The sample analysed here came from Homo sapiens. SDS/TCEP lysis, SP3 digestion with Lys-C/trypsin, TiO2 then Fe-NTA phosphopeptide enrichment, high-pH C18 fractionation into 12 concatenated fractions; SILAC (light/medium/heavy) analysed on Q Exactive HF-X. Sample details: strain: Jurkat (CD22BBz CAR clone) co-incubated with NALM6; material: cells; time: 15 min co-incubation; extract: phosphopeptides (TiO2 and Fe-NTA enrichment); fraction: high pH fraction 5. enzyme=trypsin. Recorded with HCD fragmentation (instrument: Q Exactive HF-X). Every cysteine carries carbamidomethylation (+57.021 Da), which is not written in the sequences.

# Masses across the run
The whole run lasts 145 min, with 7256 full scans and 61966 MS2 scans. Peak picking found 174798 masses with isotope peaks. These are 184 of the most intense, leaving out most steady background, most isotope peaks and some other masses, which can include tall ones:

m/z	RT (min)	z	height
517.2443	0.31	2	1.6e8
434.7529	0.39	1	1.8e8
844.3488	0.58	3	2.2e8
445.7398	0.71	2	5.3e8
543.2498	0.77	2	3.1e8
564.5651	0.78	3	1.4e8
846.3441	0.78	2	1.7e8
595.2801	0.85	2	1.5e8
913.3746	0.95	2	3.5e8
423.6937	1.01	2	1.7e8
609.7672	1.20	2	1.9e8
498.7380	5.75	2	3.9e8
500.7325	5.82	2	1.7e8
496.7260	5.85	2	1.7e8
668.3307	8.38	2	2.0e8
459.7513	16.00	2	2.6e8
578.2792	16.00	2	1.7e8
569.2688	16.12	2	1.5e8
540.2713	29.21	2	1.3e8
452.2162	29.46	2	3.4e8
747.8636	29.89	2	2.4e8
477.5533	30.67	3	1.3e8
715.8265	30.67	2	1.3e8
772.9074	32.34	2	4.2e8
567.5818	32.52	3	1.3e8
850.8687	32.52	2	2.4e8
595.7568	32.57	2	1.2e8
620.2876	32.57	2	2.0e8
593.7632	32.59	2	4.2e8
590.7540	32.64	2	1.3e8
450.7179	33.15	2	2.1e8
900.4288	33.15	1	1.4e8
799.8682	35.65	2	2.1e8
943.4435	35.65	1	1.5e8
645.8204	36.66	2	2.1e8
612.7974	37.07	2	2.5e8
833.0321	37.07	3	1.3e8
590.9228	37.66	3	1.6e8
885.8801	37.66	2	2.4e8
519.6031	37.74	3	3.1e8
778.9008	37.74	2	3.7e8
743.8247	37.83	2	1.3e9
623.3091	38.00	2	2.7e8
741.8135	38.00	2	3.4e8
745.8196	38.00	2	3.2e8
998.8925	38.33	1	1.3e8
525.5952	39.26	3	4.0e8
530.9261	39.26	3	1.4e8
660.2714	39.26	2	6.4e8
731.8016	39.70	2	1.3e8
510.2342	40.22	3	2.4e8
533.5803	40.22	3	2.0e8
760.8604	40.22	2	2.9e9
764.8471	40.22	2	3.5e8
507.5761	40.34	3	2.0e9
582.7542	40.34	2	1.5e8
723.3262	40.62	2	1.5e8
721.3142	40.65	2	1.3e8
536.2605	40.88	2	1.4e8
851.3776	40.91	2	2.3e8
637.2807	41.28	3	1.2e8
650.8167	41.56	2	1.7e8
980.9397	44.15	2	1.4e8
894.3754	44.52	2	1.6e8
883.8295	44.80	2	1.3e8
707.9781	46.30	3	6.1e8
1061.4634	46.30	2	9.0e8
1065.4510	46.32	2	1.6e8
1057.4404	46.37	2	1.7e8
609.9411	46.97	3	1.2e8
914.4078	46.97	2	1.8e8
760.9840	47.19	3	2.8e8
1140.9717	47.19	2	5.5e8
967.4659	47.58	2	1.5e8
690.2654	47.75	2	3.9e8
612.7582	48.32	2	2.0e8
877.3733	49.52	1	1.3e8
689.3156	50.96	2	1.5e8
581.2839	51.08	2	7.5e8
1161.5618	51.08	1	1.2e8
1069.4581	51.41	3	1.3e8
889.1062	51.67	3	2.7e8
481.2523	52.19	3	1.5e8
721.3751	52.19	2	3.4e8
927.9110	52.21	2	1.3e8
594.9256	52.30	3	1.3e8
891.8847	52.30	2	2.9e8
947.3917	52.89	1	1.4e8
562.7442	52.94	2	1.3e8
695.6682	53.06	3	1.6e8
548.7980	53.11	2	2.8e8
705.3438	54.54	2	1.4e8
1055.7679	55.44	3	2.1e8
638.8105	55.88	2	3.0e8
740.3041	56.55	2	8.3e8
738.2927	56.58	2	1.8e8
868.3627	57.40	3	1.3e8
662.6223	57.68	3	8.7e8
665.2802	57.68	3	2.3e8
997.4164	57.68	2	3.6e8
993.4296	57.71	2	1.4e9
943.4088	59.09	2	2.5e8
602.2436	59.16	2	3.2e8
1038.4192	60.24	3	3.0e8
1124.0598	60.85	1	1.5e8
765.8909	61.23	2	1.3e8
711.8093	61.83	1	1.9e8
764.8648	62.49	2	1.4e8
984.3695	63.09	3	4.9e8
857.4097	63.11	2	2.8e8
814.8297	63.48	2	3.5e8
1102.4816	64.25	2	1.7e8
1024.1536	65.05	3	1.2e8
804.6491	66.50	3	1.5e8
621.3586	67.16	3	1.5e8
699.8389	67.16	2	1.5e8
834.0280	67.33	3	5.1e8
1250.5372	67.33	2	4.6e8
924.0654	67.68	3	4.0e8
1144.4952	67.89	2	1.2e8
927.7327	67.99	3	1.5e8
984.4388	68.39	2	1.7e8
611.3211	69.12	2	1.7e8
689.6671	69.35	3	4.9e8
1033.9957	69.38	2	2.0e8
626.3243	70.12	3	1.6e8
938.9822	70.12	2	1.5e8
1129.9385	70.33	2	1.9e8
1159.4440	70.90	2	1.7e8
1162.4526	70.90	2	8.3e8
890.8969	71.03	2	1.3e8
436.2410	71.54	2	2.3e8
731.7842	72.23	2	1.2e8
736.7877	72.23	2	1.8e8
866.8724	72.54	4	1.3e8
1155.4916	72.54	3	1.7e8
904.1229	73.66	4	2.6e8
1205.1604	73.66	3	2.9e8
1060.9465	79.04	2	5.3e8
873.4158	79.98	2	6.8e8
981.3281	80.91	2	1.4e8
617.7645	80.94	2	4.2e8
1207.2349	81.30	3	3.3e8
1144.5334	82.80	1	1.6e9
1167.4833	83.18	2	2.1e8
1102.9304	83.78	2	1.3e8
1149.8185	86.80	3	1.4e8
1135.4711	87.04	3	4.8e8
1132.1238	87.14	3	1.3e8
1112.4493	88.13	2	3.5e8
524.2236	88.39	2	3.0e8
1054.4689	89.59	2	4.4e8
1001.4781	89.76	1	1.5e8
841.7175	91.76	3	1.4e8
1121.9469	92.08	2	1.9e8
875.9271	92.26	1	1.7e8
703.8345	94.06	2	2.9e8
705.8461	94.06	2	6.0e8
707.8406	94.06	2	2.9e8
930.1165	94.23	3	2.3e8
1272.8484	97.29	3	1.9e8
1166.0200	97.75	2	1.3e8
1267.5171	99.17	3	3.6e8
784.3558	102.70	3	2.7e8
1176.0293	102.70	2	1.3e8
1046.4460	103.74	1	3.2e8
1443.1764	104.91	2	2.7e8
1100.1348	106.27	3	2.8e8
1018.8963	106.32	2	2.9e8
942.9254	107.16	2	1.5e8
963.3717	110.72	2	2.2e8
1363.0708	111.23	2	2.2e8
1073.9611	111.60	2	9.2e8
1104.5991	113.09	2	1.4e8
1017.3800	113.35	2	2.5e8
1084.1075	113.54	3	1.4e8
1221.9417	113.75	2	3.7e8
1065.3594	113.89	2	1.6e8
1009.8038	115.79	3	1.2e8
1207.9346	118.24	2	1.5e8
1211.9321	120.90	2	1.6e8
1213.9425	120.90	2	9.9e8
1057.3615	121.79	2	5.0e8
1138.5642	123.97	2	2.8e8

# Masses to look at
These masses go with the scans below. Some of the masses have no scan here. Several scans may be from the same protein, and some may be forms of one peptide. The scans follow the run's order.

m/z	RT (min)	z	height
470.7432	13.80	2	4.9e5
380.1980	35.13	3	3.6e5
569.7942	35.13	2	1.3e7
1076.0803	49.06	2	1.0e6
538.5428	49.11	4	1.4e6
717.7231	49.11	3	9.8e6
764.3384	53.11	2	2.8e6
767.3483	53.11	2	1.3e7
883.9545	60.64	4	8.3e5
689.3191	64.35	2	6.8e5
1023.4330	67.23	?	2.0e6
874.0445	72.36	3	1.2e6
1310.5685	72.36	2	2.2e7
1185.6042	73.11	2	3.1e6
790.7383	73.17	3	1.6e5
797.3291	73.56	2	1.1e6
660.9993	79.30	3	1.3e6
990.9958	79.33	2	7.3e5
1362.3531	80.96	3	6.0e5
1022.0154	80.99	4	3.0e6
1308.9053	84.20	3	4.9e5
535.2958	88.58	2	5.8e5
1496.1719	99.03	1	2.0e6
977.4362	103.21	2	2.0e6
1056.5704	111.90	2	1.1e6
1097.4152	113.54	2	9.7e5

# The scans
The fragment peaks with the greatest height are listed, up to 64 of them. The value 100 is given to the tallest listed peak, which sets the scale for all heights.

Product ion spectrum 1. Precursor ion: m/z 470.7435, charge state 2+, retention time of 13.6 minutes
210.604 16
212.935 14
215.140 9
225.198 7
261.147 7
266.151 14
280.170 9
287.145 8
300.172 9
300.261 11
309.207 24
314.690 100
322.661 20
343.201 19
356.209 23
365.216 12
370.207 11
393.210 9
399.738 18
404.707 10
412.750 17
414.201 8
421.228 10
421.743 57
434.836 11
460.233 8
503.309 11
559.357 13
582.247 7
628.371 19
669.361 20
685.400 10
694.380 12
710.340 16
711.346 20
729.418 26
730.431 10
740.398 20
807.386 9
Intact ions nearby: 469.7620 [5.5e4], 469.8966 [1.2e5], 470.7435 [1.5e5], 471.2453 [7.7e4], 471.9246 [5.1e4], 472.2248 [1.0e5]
Identified fragments: y6-H3PO4++ 314.690, y7-H3PO4 729.418, y3 309.207, y6-H3PO4 628.371, y5 559.357, y7-H3PO4++ 365.216, b2 215.140, y7++ 414.201
Proposed sequence: LTS[Phospho]HLGTK[Label:2H(4)]
Posterior probability: 98%

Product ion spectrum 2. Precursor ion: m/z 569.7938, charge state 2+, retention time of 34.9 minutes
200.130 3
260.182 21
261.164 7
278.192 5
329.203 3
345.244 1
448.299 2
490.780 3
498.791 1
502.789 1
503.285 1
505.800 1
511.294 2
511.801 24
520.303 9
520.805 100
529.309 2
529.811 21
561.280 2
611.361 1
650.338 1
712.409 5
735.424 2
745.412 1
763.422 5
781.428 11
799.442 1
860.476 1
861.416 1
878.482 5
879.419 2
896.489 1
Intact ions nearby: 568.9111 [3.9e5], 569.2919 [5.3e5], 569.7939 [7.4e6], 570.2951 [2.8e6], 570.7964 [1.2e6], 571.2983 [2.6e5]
Identified fragments: p-H3PO4++ 520.805, b2 260.182, y7-H3PO4 781.428, y2-NH3 261.164, y6 712.409, b7-H3PO4 763.422, y8-H3PO4 878.482, y2 278.192, b3-H3PO4 329.203, p-NH3++ 561.280, y4 448.299, y5 611.361, b8-H3PO4 860.476, b6-H3PO4 650.338
Proposed sequence: R[Label:13C(6)]PS[Phospho]TYGIPR[Label:13C(6)]
Posterior probability: 98%

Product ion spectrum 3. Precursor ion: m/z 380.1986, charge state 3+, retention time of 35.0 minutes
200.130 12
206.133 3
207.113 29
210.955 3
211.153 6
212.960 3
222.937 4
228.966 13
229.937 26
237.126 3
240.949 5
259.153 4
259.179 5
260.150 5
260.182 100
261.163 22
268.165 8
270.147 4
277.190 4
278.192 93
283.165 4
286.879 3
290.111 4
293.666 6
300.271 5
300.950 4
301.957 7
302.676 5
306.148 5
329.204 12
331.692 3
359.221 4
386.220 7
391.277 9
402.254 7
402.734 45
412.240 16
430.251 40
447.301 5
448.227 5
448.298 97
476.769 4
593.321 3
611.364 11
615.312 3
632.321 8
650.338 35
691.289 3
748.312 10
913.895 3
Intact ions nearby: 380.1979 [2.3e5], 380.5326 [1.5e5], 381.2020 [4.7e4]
The same neutral mass as scan 2, in a different charge state and at about the same time. Recurring here: that scan's b2, y2, y4 and y5.
Identified fragments: b2 260.182, y4 448.298, y2 278.192, b4-H3PO4 430.251, b6-H3PO4 650.338, y2-NH3 261.163, b3-H3PO4 329.204, y5 611.364, b6 748.312, y3 391.277, int GIP 268.165, b5 691.289, b5-H3PO4 593.321
Proposed sequence: R[Label:13C(6)]PS[Phospho]TYGIPR[Label:13C(6)]
Posterior probability: 80%
Also possible: R[Label:13C(6)]PST[Phospho]YGIPR[Label:13C(6)] - 15%
Localization is not certain.

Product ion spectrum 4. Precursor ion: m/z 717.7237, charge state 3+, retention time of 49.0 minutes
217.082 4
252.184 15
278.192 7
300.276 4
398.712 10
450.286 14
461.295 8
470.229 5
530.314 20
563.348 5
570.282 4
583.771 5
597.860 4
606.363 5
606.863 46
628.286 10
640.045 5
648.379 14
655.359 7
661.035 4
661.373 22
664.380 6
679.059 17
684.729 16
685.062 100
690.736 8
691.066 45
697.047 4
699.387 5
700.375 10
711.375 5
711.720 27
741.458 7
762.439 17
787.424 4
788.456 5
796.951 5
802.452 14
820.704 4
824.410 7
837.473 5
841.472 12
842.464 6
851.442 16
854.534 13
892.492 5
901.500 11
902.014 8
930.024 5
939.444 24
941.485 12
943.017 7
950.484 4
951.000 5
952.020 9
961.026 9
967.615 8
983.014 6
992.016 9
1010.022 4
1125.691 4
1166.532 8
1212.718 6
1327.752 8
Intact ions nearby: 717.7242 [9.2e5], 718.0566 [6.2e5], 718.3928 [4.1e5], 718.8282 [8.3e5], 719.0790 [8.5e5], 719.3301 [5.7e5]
Identified fragments: p-H3PO4+++ 685.062, y11++ 606.863, p-H2O+++ 711.720, b8 939.444, b5-H3PO4 530.314, y14++ 762.439, b15++ 851.442, y2 252.184, y4 450.286, b15-H3PO4++ 802.452, y7 854.534, b17-H2O++ 941.485, b8-H3PO4 841.472, b17-H3PO4++ 901.500, b5 628.286, b18-H2O++ 992.016, b18-H3PO4++ 952.020, y12 1327.752, y8 967.615, b11-H2O 1166.532, b4 461.295, b7 824.410, y6 741.458, y12++ 664.380, y11 1212.718, b8++ 470.229, b11-H2O++ 583.771, y10++ 563.348, y15-H3PO4++ 796.951, b17++ 950.484, y10 1125.691, y11-H2O++ 597.860
Proposed sequence: VAQR[Label:13C(6)]S[Phospho]PVDSGTILR[Label:13C(6)]EPTTK[Label:2H(4)]
Posterior probability: 99%

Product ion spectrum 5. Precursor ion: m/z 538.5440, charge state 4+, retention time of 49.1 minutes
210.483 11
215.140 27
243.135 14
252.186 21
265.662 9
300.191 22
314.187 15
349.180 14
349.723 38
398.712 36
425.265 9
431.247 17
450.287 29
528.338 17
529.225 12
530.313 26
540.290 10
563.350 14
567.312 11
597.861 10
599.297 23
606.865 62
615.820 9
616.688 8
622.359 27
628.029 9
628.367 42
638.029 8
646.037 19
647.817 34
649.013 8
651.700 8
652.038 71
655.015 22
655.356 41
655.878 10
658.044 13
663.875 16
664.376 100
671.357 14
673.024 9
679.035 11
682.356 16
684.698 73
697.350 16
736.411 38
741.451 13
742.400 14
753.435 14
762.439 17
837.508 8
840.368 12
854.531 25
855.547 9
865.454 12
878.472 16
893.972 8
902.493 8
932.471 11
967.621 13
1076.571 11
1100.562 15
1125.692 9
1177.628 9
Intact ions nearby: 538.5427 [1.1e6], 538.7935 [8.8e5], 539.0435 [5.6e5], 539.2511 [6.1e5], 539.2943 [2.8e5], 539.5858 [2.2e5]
Same neutral mass as scan 4, in a different charge state and at about the same time. Recurring here: scan 4's y6, y7, y8, y10, y10++, y11++, y12++ and y14++.
Identified fragments: y12++ 664.376, y18+++ 684.698, y11++ 606.865, y4 450.287, b5-H3PO4 530.313, y7 854.531, y2 252.186, y14++ 762.439, b13-NH3++ 697.350, b6-H3PO4++ 314.187, y10++ 563.350, y14-H2O++ 753.435, y6 741.451, y8 967.621, int AQR[Label:13C(6)]S[Phospho] 529.225, y11-H2O++ 597.861, y10 1125.692, b5-H3PO4++ 265.662, y7-NH3 837.508
Proposed sequence: VAQR[Label:13C(6)]S[Phospho]PVDSGTILR[Label:13C(6)]EPTTK[Label:2H(4)]
Posterior probability: 99%

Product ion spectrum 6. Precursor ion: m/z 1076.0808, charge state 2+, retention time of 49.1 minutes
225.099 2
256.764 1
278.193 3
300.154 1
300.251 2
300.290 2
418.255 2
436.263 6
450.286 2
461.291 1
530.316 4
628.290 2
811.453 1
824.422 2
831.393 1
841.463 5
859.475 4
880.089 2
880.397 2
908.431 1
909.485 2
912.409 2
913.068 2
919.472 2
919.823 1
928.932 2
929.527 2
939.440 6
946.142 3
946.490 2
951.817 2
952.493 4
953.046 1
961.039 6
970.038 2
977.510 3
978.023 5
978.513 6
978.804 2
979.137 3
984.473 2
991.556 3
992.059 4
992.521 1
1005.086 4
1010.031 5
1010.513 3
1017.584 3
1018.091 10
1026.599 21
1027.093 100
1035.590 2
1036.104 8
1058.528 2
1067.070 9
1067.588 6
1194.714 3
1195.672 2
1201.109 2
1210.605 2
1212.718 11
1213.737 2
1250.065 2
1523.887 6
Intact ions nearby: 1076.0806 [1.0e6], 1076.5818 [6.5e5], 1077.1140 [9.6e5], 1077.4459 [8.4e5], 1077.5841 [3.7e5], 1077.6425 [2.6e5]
The same neutral mass as scan 4, at another charge and at about the same time. Recurring here: scan 4's b4, b5, b7, b8, y4 and y11.
Identified fragments: p-H3PO4++ 1027.093, y11 1212.718, p-H2O++ 1067.070, b8 939.440, b8-H3PO4 841.463, b5-H3PO4 530.316, y11-H2O 1194.714, b5 628.290, b7 824.422, y4 450.286, b4 461.291, int PTT 300.154
Proposed sequence: VAQR[Label:13C(6)]S[Phospho]PVDSGTILR[Label:13C(6)]EPTTK[Label:2H(4)]
Posterior probability: 75%

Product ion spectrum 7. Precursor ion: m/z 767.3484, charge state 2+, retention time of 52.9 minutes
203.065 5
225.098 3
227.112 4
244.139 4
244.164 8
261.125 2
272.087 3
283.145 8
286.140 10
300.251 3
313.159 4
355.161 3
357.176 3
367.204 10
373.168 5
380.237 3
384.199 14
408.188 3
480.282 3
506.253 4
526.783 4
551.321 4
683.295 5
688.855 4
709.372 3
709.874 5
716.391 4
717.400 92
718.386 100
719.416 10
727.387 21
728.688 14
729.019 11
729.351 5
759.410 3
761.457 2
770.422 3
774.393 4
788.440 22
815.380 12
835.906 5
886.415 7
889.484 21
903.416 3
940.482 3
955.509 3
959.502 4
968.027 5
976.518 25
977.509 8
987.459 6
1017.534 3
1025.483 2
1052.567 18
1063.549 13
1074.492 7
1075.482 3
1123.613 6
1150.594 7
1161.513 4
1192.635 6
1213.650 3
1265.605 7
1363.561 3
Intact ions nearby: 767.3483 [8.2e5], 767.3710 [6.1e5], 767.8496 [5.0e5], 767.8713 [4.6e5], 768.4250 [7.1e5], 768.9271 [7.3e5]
Identified fragments: y7-H3PO4 717.400, y10-H3PO4 976.518, y8-H3PO4 788.440, y9-H3PO4 889.484, y11-H3PO4 1063.549, y7 815.380, y3 367.204, b3 286.140, y10 1074.492, y13-H3PO4 1265.605, y8 886.415, y12-H3PO4 1150.594, y9 987.459, b4 373.168, int DS 203.065, y11 1161.513, y5 551.321, b4-H2O 355.161, y4 480.282, y7++ 408.188, y13 1363.561, int STAP 357.176
Proposed sequence: GLDSSSTAPS[Phospho]ALGER[Label:13C(6)]
Posterior probability: 99%

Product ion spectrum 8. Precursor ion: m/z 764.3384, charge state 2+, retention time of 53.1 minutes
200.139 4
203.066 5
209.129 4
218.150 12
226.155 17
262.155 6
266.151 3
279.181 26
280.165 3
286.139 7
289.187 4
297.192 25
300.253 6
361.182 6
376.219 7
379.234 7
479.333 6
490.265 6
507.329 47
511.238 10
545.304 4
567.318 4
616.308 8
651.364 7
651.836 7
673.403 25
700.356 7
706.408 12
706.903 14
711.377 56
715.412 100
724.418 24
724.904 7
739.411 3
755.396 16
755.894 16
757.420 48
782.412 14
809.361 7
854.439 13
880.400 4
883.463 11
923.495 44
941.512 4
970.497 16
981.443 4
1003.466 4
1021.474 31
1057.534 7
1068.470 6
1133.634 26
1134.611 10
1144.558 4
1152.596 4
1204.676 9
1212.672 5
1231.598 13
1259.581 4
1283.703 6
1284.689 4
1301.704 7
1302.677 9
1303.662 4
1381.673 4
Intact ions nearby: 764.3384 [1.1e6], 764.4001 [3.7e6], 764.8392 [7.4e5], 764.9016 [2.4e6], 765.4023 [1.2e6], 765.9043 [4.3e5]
Relative to scan 7, the neutral mass is about 6.02 Da lighter. Recurring here: that scan's b3. Shifted by that mass: scan 7's y3 to 361.182, y5 to 545.304, y7 to 809.361, y8 to 880.400, y9 to 981.443.
Identified fragments: y7-H3PO4 711.377, y10-H3PO4 970.497, y8-H3PO4 782.412, y9-H3PO4 883.463, y11-H3PO4 1057.534, y7 809.361, b3 286.139, y3 361.182, y10 1068.470, y5 545.304, y8 880.400, y13-H3PO4 1259.581, y9 981.443, y12-H3PO4 1144.558
Proposed sequence: GLDSSSTAPS[Phospho]ALGER
Posterior probability: 99%

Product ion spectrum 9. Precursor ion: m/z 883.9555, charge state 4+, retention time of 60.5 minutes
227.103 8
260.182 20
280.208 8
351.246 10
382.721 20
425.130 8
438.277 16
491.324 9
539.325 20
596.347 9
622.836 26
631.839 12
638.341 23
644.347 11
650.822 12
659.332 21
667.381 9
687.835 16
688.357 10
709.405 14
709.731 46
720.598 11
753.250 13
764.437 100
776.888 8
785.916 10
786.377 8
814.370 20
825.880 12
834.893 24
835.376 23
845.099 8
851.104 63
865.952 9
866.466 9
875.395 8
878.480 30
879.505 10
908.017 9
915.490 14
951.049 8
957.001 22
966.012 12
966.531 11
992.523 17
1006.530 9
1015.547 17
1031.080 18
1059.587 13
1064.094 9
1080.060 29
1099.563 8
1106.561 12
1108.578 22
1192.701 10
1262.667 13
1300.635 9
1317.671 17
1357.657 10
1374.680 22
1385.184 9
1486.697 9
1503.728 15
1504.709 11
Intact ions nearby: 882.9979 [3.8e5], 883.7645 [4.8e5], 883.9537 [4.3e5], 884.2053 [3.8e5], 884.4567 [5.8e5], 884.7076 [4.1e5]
Identified fragments: y7 764.437, y8 878.480, b19++ 1080.060, b11-H2O++ 622.836, b17-H2O++ 957.001, y13 1374.680, b20++ 1108.578, y12++ 659.332, b2 260.182, y5 539.325, y7++ 382.721, b19-H3PO4++ 1031.080, y12 1317.671, b18++ 1015.547, y9 992.523, y13++ 687.835, y4 438.277, y14 1503.728, b16++ 915.490, b20-H3PO4++ 1059.587, b11 1262.667, b17++ 966.012, y10 1106.561, b11++ 631.839, y12-NH3++ 650.822, b17+++ 644.347, y3 351.246, y13-NH3 1357.657, y12-NH3 1300.635, b25++ 1385.184, b4-H3PO4 491.324, b15++ 865.952, b18-H2O++ 1006.530, y14-NH3 1486.697, y6 667.381, y2 280.208, int PE 227.103, b20-H2O++ 1099.563
Proposed sequence: R[Label:13C(6)]PR[Label:13C(6)]S[Phospho]PGSNSK[Label:2H(4)]VPEIEVTVEGPNNNNPQTSAVR[Label:13C(6)]
Posterior probability: 80%
Also possible: R[Label:13C(6)]PR[Label:13C(6)]SPGSNS[Phospho]K[Label:2H(4)]VPEIEVTVEGPNNNNPQTSAVR[Label:13C(6)] - 10%; R[Label:13C(6)]PR[Label:13C(6)]SPGS[Phospho]NSK[Label:2H(4)]VPEIEVTVEGPNNNNPQTSAVR[Label:13C(6)] - 5%
Localization is not certain.

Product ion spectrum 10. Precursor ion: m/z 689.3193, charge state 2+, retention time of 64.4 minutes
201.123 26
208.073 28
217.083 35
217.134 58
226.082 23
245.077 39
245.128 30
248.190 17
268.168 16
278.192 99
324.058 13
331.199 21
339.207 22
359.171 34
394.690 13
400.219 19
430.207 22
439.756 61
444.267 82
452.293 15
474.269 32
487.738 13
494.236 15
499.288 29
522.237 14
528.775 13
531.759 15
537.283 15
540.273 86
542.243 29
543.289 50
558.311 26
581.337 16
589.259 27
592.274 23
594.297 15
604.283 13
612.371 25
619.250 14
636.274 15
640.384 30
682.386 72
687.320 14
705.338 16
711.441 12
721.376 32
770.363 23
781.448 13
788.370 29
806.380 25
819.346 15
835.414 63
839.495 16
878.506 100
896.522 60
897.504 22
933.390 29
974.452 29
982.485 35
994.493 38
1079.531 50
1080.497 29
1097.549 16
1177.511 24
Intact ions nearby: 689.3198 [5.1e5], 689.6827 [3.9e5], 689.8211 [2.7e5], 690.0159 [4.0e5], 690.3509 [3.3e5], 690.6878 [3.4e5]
Identified fragments: y2 278.192, y9-H3PO4++ 540.273, y4-H3PO4 444.267, y7-H3PO4 835.414, y9-H3PO4 1079.531, y8-H3PO4 982.485, int PFN 359.171, y6-H3PO4 721.376, y7 933.390, y4 542.243, y9++ 589.259, b2 201.123, y5-H3PO4 558.311, y9 1177.511, int PFNYN 636.274, y6 819.346, int PFNY 522.237
Proposed sequence: VTPFNYNPS[Phospho]PR[Label:13C(6)]
Posterior probability: 99%

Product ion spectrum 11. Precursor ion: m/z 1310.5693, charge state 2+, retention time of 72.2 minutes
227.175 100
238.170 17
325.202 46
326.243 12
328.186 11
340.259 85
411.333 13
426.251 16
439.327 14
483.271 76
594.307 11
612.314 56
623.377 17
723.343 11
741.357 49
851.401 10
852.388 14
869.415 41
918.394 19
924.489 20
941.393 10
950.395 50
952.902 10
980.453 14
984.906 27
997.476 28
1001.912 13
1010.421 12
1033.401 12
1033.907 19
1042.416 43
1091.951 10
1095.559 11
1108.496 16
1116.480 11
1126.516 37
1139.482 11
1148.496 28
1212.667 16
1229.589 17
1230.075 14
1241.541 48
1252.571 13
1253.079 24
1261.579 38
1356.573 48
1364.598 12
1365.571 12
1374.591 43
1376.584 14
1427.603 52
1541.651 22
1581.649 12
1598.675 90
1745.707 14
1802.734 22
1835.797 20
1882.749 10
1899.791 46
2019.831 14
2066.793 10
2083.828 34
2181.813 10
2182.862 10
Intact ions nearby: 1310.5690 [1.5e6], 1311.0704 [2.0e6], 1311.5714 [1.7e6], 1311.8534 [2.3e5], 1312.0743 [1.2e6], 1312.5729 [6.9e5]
Identified fragments: b2 227.175, y15 1598.675, b3 340.259, y5 483.271, y6 612.314, y13 1427.603, y18++ 950.395, y7 741.357, y11 1241.541, y12 1356.573, y3 325.202, y18 1899.791, y20-H3PO4++ 1042.416, y8 869.415, p-H3PO4++ 1261.579, y10 1126.516, y20-H3PO4 2083.828, y22-H3PO4++ 1148.496, y9 997.476, y19-H3PO4++ 984.906, y14 1541.651, y17 1802.734, b9-H3PO4 924.489, y18-CH4SO++ 918.394, y2 238.170, b6-H3PO4 623.377, y10-H2O 1108.496, y4 426.251, y9-NH3 980.453, y8-NH3 852.388, b4 439.327, y16 1745.707, a4 411.333, int LLV 326.243, y15-NH3 1581.649, y7-H2O 723.343, b11-H3PO4 1095.559, int LVD 328.186, y6-H2O 594.307, y18-H2O++ 941.393, y18-NH3 1882.749, y8-H2O 851.401, y20 2181.813, y19 2066.793, y21-H3PO4++ 1091.951
Proposed sequence: ILLVDS[Phospho]PGM[Oxidation]GNADDEQQEEGTSSK[Label:2H(4)]
Posterior probability: 99%

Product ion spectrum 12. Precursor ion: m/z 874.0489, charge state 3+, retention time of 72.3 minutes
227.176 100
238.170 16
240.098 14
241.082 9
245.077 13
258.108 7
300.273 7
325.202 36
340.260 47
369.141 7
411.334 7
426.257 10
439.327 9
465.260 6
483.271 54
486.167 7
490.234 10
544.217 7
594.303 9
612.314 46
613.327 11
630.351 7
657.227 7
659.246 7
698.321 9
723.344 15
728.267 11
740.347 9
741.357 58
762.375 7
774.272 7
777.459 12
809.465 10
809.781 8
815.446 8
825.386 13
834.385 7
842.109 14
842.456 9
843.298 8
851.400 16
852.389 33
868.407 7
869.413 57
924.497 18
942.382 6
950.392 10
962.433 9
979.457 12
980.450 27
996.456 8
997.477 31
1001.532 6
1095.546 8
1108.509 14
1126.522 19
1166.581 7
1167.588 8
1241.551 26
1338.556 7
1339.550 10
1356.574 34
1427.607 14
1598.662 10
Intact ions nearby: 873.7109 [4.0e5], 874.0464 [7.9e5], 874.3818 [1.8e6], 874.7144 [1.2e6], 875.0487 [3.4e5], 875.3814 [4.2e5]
The same neutral mass as scan 11, at another charge and at about the same time. Shared peaks include scan 11's y8, y9, y10, y11, y12, y13, y15 and y18++.
Identified fragments: b2 227.176, y7 741.357, y8 869.413, y5 483.271, b3 340.260, y6 612.314, y3 325.202, y12 1356.574, y8-NH3 852.389, y9 997.477, y9-NH3 980.450, y11 1241.551, y10 1126.522, b9-H3PO4 924.497, y8-H2O 851.400, y2 238.170, y7-H2O 723.344, int EQ-H2O 240.098, y10-H2O 1108.509, y13 1427.607, int DE 245.077, b8-H3PO4 777.459, y9-H2O 979.457, y9-H2O++ 490.234, y15 1598.662, y12-NH3 1339.550, y18++ 950.392, b4 439.327, y6-H2O 594.303, b12-H3PO4 M+1 1167.588, b11-H3PO4 1095.546, a4 411.334, y12-H2O 1338.556, b12-H3PO4 1166.581, int EQ 258.108, int PGM[Oxidation]GNA 544.217, y5-H2O 465.260
Proposed sequence: ILLVDS[Phospho]PGM[Oxidation]GNADDEQQEEGTSSK[Label:2H(4)]
Posterior probability: 99%

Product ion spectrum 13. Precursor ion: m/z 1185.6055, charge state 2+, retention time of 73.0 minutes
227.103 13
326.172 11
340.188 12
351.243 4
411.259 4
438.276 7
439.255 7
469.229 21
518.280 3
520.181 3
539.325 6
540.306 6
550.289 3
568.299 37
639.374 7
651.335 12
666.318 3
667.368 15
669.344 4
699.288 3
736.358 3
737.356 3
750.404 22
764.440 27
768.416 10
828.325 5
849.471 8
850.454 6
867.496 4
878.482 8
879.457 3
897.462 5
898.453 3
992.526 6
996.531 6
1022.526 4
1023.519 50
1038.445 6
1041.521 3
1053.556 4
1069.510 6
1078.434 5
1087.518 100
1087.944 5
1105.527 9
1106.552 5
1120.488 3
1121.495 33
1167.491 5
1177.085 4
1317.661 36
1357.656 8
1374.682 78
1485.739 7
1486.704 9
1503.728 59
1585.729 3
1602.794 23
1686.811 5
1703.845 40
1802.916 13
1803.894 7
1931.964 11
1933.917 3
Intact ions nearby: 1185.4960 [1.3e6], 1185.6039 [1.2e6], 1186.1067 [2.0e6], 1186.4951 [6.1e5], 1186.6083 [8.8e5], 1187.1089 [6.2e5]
Identified fragments: y13 1374.682, y14 1503.728, b16 1703.845, b5 568.299, y12 1317.661, y7 764.440, y15 1602.794, b7-H2O 750.404, int PEIE 469.229, b6 667.368, int PE 227.103, y17 1802.916, int PEI 340.188, b3 326.172, y18 1931.964, b7 768.416, y14-NH3 1486.704, y8 878.482, b8-H2O 849.471, y13-NH3 1357.656, a6 639.374, y4 438.276, y14-H2O 1485.739, b4 439.255, b9 996.531, y9 992.526, a5 540.306, y5 539.325, y10 1106.552, b16-NH3 1686.811, int PEIEVT 669.344, a4 411.259, b10 1053.556, b8 867.496, y3 351.243, p-NH3++ 1177.085, b5-H2O 550.289
Proposed sequence: VPEIEVTVEGPNNNNPQTSAVR[Label:13C(6)]
Posterior probability: 99%

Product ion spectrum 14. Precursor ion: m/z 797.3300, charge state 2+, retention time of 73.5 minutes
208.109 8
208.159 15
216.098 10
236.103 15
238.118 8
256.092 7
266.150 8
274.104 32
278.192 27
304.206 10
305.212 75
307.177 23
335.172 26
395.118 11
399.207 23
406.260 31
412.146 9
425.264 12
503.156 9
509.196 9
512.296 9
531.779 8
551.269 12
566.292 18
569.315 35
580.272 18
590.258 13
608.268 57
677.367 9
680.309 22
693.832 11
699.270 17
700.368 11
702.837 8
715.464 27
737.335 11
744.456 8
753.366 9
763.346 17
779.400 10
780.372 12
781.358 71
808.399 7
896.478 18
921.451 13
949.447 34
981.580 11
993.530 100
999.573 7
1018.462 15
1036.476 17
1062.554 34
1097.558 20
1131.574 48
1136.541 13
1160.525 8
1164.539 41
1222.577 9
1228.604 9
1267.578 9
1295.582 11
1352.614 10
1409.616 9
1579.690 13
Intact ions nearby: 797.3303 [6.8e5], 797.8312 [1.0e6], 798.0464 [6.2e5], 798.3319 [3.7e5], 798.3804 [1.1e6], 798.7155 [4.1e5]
Identified fragments: y9 993.530, y5 569.315, y10-H3PO4 1062.554, b3 274.104, y2 278.192, y7++ 399.207, y8 896.478, b7-H3PO4 699.270, y3 425.264, y7-H2O 779.400, b5-H3PO4 503.156, y11-H3PO4 1222.577, y4 512.296, y10 1160.525, y10-H3PO4++ 531.779, b3-H2O 256.092
Proposed sequence: SGECS[Phospho]PVPMGSFPR[Label:13C(6)]
Posterior probability: 99%

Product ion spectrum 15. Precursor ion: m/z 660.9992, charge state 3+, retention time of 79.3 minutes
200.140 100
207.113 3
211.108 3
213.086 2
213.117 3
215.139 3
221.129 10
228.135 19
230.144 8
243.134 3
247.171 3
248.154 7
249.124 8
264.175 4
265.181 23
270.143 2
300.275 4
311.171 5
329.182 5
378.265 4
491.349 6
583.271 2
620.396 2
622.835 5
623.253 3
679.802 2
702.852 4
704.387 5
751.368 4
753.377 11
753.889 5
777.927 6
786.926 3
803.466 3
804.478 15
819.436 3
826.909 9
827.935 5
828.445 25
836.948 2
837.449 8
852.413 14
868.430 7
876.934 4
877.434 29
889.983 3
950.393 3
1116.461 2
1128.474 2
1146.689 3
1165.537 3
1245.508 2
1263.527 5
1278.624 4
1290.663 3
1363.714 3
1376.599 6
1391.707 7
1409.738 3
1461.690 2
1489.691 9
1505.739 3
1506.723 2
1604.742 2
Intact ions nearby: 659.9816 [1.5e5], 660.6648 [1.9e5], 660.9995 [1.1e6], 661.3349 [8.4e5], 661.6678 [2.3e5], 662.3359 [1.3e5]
Identified fragments: a2 200.140, y14++ 877.434, y14-H3PO4++ 828.445, y2 265.181, b2 228.135, y7 804.478, y12++ 753.377, int TF-CO 221.129, y13++ 826.909, int TF 249.124, y14-H2O++ 868.430, y2-NH3 248.154, y4 491.349, y13-H3PO4++ 777.927, b3 329.182, b3-H2O 311.171, y12-H3PO4++ 704.387, y10++ 622.835, y3 378.265, y11++ 702.852, int IT 215.139, y2-H2O 247.171, b2-NH3 211.108, y12 1505.739, y10-H3PO4 1146.689, int EL 243.134, y5 620.396
Proposed sequence: NITFTCPR[Label:13C(6)]T[Phospho]PSELINK[Label:2H(4)]
Posterior probability: 98%

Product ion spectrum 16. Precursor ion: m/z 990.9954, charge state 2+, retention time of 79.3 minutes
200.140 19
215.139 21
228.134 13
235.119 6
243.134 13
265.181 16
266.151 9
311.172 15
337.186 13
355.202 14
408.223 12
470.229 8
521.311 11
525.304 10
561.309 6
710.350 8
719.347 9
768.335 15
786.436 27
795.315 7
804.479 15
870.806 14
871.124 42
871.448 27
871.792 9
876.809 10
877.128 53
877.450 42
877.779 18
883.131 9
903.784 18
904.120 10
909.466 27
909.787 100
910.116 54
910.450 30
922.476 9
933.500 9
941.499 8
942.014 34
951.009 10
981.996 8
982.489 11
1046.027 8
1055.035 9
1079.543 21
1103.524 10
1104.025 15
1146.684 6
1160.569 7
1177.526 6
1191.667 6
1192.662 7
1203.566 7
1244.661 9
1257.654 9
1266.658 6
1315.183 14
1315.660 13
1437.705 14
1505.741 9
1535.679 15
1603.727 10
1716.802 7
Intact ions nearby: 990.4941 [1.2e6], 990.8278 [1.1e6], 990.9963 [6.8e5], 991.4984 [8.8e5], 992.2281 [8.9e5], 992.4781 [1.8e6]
Same neutral mass as scan 15, at another charge and at about the same time. Shared peaks include scan 15's b2, y2, y7 and y12.
Identified fragments: p-H3PO4++ 942.014, b9-H3PO4 1079.543, a2 200.140, y2 265.181, b3-H2O 311.172, y7 804.479, b2 228.134, p-NH3++ 982.489, b13 1603.727, y10 1244.661, y12 1505.741, p-H2O++ 981.996, b14 1716.802, y10-H3PO4 1146.684, b9 1177.526
Proposed sequence: NITFTCPR[Label:13C(6)]T[Phospho]PSELINK[Label:2H(4)]
Posterior probability: 65%

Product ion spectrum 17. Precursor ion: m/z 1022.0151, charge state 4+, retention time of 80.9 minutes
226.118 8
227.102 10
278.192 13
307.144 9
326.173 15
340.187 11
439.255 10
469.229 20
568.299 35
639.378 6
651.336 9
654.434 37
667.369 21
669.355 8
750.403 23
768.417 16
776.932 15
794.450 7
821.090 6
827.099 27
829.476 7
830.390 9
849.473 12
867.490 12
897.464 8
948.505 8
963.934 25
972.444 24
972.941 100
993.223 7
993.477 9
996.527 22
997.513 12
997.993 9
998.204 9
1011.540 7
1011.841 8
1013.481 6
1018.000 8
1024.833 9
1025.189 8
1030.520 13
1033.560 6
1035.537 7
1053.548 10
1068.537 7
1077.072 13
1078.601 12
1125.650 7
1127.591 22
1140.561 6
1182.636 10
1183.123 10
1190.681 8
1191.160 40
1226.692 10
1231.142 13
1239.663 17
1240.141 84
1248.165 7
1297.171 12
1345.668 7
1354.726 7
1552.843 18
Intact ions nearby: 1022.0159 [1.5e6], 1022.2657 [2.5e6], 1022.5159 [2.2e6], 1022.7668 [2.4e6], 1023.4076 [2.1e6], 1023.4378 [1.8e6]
Against scan 13, this peptide measures about 1714.83 Da heavier. Shared peaks include scan 13's b3, b4, b5, b6, b7, b8, b9 and b10.
Identified fragments: y22++ 1240.141, y22-H3PO4++ 1191.160, y5 654.434, b5 568.299, y22+++ 827.099, b7-H2O 750.403, b9 996.527, y20++ 1127.591, b6 667.369, int PEIE 469.229, y14 1552.843, b7 768.417, y14++ 776.932, b3 326.173, y28+++ 1030.520, y22-H2O++ 1231.142, y2 278.192, y19++ 1077.072, b8-H2O 849.473, b8 867.490, p-H3PO4++++ 997.513, y20-H3PO4++ 1078.601, y23++ 1297.171, int PEI 340.187, y11 1226.692, y21-NH3++ 1183.123, int PE 227.102, b10 1053.548, b4 439.255, y16++ 948.505, y12-NH3++ 669.355, int PQ 226.118, y23-H3PO4++ 1248.165, y10 1125.650, y19-NH3++ 1068.537, b10-H2O 1035.537, y24-NH3++ 1345.668, a6 639.378, y18++ 1033.560
Proposed sequence: VPEIEVTVEGPNNNNPQTSAVR[Label:13C(6)]T[Phospho]PTQTNGSNVPFK[Label:2H(4)]PR[Label:13C(6)]
Posterior probability: 80%
Also possible: VPEIEVTVEGPNNNNPQTS[Phospho]AVR[Label:13C(6)]TPTQTNGSNVPFK[Label:2H(4)]PR[Label:13C(6)] - 5%; PVEIEVTVEGPNNNNPQTSAVR[Label:13C(6)]T[Phospho]PTQTNGSNVPFK[Label:2H(4)]PR[Label:13C(6)] - 5%

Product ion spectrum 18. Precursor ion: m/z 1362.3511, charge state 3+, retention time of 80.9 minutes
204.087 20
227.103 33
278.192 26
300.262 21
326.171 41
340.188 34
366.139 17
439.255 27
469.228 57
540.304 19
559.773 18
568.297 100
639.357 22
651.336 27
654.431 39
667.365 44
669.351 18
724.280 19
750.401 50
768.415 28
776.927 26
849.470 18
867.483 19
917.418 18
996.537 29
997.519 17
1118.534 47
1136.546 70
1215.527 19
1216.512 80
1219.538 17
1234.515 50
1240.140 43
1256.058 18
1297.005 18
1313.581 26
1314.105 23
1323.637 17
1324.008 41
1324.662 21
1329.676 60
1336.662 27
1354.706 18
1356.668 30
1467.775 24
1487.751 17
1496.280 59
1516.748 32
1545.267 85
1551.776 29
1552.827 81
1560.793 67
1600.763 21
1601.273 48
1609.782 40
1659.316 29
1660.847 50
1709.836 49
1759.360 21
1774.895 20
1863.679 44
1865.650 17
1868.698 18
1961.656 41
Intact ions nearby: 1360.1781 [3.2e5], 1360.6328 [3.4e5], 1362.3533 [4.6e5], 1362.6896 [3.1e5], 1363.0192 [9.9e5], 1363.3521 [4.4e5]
Identified fragments: b5 568.297, y28++ 1545.267, y14 1552.827, p-H3PO4+++ 1329.676, y28-H3PO4++ 1496.280, int PEIE 469.228, b7-H2O 750.401, y31-H3PO4++ 1660.847, y31++ 1709.836, b30-H2O++ M+1 1601.273, b6 667.365, y22++ 1240.140, b3 326.171, y5 654.431, int PEI 340.188, int PE 227.103, y27++ 1516.748, p-NH3+++ 1356.668, y30++ 1659.316, b9 996.537, b7 768.415, b4 439.255, y14++ 776.927, y2 278.192, y27-H3PO4++ 1467.775, b30-H2O++ 1600.763, y32++ 1759.360, y33-H3PO4++ 1774.895, a5 540.304, b8 867.483, b8-H2O 849.470
Proposed sequence: VPEIEVTVEGPNNNNPQTSAVR[Label:13C(6)]T[Phospho]PTQTNGSNVPFK[Label:2H(4)]PR[Label:13C(6)]
Posterior probability: 50%
Also possible: VPEIEVTVEGPNNNNPQTS[Phospho]AVR[Label:13C(6)]TPTQTNGSNVPFK[Label:2H(4)]PR[Label:13C(6)] - 20%; VPEIEVTVEGPNNNNPQT[Phospho]SAVR[Label:13C(6)]TPTQTNGSNVPFK[Label:2H(4)]PR[Label:13C(6)] - 10%; VPEIEVTVEGPNNNNPQTSAVR[Label:13C(6)]TPTQTNGS[Phospho]NVPFK[Label:2H(4)]PR[Label:13C(6)] - 5%
Localization is not certain.

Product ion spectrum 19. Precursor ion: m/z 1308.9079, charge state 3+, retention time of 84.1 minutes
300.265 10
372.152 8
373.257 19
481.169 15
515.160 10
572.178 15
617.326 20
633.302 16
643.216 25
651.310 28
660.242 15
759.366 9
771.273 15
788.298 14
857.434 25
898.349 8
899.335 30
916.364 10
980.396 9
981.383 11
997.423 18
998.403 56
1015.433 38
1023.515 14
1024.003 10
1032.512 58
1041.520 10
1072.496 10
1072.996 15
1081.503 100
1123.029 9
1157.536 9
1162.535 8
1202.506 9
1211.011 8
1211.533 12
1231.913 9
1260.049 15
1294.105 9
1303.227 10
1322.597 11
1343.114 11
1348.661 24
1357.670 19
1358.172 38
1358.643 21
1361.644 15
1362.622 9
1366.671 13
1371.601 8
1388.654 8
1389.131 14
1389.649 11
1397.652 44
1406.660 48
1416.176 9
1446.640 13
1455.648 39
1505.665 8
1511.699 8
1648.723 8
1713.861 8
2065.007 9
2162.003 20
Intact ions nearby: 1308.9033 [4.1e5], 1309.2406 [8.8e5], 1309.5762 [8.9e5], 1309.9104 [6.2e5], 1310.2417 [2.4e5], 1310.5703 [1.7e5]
Identified fragments: y19++ 1081.503, y19-H3PO4++ 1032.512, b9-NH3 998.403, y27-H3PO4++ 1406.660, y27++ 1455.648, b9 1015.433, b8-NH3 899.335, y15++ 857.434, b6-NH3 643.216, y19 2162.003, y5 617.326, y3 373.257, b9-H2O 997.423, y12 1361.644, b6 660.242, b7-NH3 771.273, b5-NH3 572.178, y19-NH3++ 1072.996, b7 788.298, y27-H2O++ 1446.640, y25-H3PO4++ 1322.597, b8 916.364, b4-NH3 515.160, p-NH3+++ 1303.227, y19-H2O++ 1072.496, y24-H3PO4++ 1294.105, y20-H3PO4++ 1123.029, y13++ 759.366, b8-H2O 898.349, y15 1713.861, b3 372.152, y25++ 1371.601
Proposed sequence: QENCGAQQVPAGPGTST[Phospho]PPSS[Phospho]PVRTCGPLTDEDVVR
Posterior probability: 65%
Also possible: QENCGAQQVPAGPGTST[Phospho]PPS[Phospho]SPVRTCGPLTDEDVVR - 15%
Localization is not certain.

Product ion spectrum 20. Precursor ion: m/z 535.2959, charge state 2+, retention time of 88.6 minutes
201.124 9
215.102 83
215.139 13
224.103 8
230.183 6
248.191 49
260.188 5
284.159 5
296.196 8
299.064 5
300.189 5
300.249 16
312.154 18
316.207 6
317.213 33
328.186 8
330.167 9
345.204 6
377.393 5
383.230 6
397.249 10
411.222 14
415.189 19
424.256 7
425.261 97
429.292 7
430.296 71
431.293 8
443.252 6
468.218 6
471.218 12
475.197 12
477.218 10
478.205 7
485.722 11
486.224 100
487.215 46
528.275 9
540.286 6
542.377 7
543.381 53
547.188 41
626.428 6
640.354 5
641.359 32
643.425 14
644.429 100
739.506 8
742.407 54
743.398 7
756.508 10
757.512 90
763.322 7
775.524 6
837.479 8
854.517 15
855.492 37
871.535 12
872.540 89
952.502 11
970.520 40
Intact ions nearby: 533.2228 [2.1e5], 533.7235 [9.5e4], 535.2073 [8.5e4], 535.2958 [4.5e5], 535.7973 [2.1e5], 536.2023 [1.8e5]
Identified fragments: y6-H3PO4 644.429, y7-H3PO4 757.512, y8-H3PO4 872.540, b2 215.102, y4-H3PO4 430.296, y6 742.407, y5-H3PO4 543.381, y2 248.191, y8 970.520, y7 855.492, y3-H3PO4 317.213, y5 641.359, y3 415.189, int DLT-H2O 312.154, b4-H2O 411.222, int LT 215.139, y8-H2O 952.502, int DLT 330.167, y4 528.275, b3 328.186, y7-H2O 837.479, int DLTL 443.252, y2-H2O 230.183, a3 300.189
Proposed sequence: VDLTLLS[Phospho]PK[Label:2H(4)]
Posterior probability: 99%

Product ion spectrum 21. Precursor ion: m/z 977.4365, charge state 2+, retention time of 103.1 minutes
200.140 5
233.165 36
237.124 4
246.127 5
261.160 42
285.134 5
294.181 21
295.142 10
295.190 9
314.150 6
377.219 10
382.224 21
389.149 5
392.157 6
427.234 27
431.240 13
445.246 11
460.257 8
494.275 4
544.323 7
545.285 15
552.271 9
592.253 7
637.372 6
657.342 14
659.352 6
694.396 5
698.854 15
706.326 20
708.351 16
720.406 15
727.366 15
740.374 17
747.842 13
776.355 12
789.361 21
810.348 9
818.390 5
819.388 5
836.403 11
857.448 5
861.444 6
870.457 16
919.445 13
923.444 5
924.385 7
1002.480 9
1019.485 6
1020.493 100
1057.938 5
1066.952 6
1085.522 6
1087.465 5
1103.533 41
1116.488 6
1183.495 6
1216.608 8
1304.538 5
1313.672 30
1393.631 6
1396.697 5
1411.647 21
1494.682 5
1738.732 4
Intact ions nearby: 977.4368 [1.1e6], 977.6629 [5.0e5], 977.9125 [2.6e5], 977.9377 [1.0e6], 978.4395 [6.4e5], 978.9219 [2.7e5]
Identified fragments: y9 1020.493, b2 261.160, y10-H3PO4 1103.533, a2 233.165, y12-H3PO4 1313.672, y12 1411.647, y4 382.224, y12++ 706.326, y6 708.351, y5 545.285, y12-H3PO4++ 657.342, y13-H3PO4++ 747.842, y7 836.403, b4-H3PO4 445.246, y9-H2O 1002.480, y10-H3PO4++ 552.271, y3 295.190, y11-H3PO4 1216.608, y10-H2O++ 592.253, y10-H2O 1183.495, int T[Phospho]PL 392.157, y12-H2O 1393.631, y8 923.444, y7-NH3 819.388, y7-H2O 818.390, y13-H3PO4 1494.682
Proposed sequence: IFTT[Phospho]PLT[Phospho]PSQYYSGSK[Label:2H(4)]
Posterior probability: 95%

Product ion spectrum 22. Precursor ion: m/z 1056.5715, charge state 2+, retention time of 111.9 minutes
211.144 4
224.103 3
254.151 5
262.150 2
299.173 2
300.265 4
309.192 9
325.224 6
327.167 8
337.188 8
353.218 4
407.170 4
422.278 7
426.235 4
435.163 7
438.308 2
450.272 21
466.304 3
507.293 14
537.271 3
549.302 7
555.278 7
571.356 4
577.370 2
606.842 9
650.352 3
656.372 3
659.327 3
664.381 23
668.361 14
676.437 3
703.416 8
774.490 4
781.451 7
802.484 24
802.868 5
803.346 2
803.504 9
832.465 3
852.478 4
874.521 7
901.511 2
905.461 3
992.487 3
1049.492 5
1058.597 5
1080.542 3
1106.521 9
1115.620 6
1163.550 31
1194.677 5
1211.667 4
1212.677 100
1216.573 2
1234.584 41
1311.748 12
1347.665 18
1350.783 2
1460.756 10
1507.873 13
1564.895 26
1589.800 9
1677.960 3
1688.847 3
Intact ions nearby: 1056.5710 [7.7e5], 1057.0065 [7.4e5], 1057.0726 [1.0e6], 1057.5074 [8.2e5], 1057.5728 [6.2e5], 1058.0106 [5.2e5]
Identified fragments: y12 1212.677, y16 1564.895, b9-H3PO4 802.484, y6 664.381, b5-H3PO4 450.272, b6-H3PO4 507.293, y15 1507.873, y13 1311.748, y12++ 606.842, b4-H3PO4 337.188, b8-H3PO4 703.416, y11-H2O++ 549.302, y8 874.521, b4 435.163, y11 1115.620, y10 1058.597, int GPV 254.151, y12-H2O 1194.677, a4 407.170, int GPVV 353.218, int PL 211.144, b3-H3PO4 224.103, y13++ 656.372, y17 1677.960, b15-H3PO4 1350.783, int PLLGPV 577.370
Proposed sequence: GS[Phospho]PLLGPVVPGPSPIPSVTEK[Label:2H(4)]
Posterior probability: 99%

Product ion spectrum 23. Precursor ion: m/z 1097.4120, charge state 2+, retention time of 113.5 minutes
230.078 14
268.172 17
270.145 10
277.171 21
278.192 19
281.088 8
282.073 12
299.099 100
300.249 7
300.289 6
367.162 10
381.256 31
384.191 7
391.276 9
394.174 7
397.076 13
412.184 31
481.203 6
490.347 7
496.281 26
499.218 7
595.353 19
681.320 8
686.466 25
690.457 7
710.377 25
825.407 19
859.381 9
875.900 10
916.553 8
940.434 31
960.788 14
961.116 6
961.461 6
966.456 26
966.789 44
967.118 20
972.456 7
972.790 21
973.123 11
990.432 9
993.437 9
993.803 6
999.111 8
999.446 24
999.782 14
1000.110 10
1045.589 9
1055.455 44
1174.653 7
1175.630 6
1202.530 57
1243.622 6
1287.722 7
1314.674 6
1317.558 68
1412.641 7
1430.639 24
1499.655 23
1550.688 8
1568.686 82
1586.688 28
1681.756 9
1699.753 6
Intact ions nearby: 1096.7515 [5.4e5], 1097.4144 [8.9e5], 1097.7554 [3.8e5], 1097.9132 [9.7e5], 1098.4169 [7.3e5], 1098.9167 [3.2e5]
Identified fragments: b3-H3PO4 299.099, y11 1317.558, y10 1202.530, y9 1055.455, y3 381.256, b4-H3PO4 412.184, y8 940.434, y14-H3PO4 1586.688, y4 496.281, y6 710.377, y12 1430.639, y13-H2O 1499.655, y5 595.353, y7 825.407, y2 268.172, b2 230.078, b3 397.076, int S[Phospho]L 281.088, y12-H2O 1412.641
Proposed sequence: NDS[Phospho]LS[Phospho]SLDFDDDDVDLSR[Label:13C(6)]
Posterior probability: 55%
Also possible: NDS[Phospho]LSS[Phospho]LDFDDDDVDLSR[Label:13C(6)] - 40%
Localization is not certain.

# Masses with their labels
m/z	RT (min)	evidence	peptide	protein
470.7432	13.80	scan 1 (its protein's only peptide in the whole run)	LTS[Phospho]HLGTK[Label:2H(4)]	APC (rests on one peptide)
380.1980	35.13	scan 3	R[Label:13C(6)]PS[Phospho]TYGIPR[Label:13C(6)] (site uncertain)	GTF2I
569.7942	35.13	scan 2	R[Label:13C(6)]PS[Phospho]TYGIPR[Label:13C(6)]	GTF2I
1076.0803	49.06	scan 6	VAQR[Label:13C(6)]S[Phospho]PVDSGTILR[Label:13C(6)]EPTTK[Label:2H(4)] (uncertain)	CENPF, if the peptide is right
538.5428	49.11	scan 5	VAQR[Label:13C(6)]S[Phospho]PVDSGTILR[Label:13C(6)]EPTTK[Label:2H(4)]	CENPF
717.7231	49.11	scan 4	VAQR[Label:13C(6)]S[Phospho]PVDSGTILR[Label:13C(6)]EPTTK[Label:2H(4)]	CENPF
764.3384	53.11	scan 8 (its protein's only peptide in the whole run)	GLDSSSTAPS[Phospho]ALGER	PER1 (rests on one peptide)
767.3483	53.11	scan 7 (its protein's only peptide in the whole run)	GLDSSSTAPS[Phospho]ALGER[Label:13C(6)]	PER1 (rests on one peptide)
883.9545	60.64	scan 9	R[Label:13C(6)]PR[Label:13C(6)]S[Phospho]PGSNSK[Label:2H(4)]VPEIEVTVEGPNNNNPQTSAVR[Label:13C(6)] (site uncertain)	GTF2I
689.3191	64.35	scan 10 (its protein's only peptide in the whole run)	VTPFNYNPS[Phospho]PR[Label:13C(6)]	APC (rests on one peptide)
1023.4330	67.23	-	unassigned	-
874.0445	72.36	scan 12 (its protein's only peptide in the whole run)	ILLVDS[Phospho]PGM[Oxidation]GNADDEQQEEGTSSK[Label:2H(4)]	GTF3C4 (rests on one peptide)
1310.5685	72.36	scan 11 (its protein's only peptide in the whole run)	ILLVDS[Phospho]PGM[Oxidation]GNADDEQQEEGTSSK[Label:2H(4)]	GTF3C4 (rests on one peptide)
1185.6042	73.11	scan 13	VPEIEVTVEGPNNNNPQTSAVR[Label:13C(6)]	GTF2I
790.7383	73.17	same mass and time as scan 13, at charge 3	VPEIEVTVEGPNNNNPQTSAVR[Label:13C(6)]	GTF2I
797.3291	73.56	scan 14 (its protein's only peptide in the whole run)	SGECS[Phospho]PVPMGSFPR[Label:13C(6)]	APC (rests on one peptide)
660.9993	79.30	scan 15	NITFTCPR[Label:13C(6)]T[Phospho]PSELINK[Label:2H(4)]	MAP4
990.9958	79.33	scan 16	NITFTCPR[Label:13C(6)]T[Phospho]PSELINK[Label:2H(4)] (uncertain)	MAP4, if the peptide is right
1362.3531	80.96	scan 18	VPEIEVTVEGPNNNNPQTSAVR[Label:13C(6)]T[Phospho]PTQTNGSNVPFK[Label:2H(4)]PR[Label:13C(6)] (site uncertain)	GTF2I
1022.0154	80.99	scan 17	VPEIEVTVEGPNNNNPQTSAVR[Label:13C(6)]T[Phospho]PTQTNGSNVPFK[Label:2H(4)]PR[Label:13C(6)] (site uncertain)	GTF2I
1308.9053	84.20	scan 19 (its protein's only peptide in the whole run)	QENCGAQQVPAGPGTST[Phospho]PPSS[Phospho]PVRTCGPLTDEDVVR (uncertain)	DUS3L, if the peptide is right (rests on one peptide)
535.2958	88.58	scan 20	VDLTLLS[Phospho]PK[Label:2H(4)]	MAP4
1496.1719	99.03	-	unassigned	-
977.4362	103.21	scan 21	IFTT[Phospho]PLT[Phospho]PSQYYSGSK[Label:2H(4)]	CENPF
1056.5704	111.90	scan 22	GS[Phospho]PLLGPVVPGPSPIPSVTEK[Label:2H(4)]	CENPF
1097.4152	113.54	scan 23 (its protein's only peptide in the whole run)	NDS[Phospho]LS[Phospho]SLDFDDDDVDLSR[Label:13C(6)] (site uncertain)	APC (rests on one peptide)

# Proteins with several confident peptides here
- Scans 1, 10, 14 and 23: 4 peptides of Adenomatous polyposis coli protein (APC, P25054). These scans cover residues 107-120, 304-311, 1859-1876 and 2781-2791 of its 2843 residues.
- Scans 2, 3, 9, 13, 17 and 18: 4 peptides of General transcription factor II-I (GTF2I, P78347). These scans cover residues 410-418 and 671-717 of its 998 residues.
- Scans 4, 5, 21 and 22: 3 peptides of Centromere protein F (CENPF, P49454). These scans cover residues 148-163, 2899-2919 and 3050-3068 of its 3114 residues. Scan 6 may belong here too.
- Scans 15 and 20: 2 peptides of Isoform 4 of Microtubule-associated protein 4 (MAP4, P27816-4). These scans cover residues 20-35 and 263-271 of its 872 residues. Scan 16 may belong here too.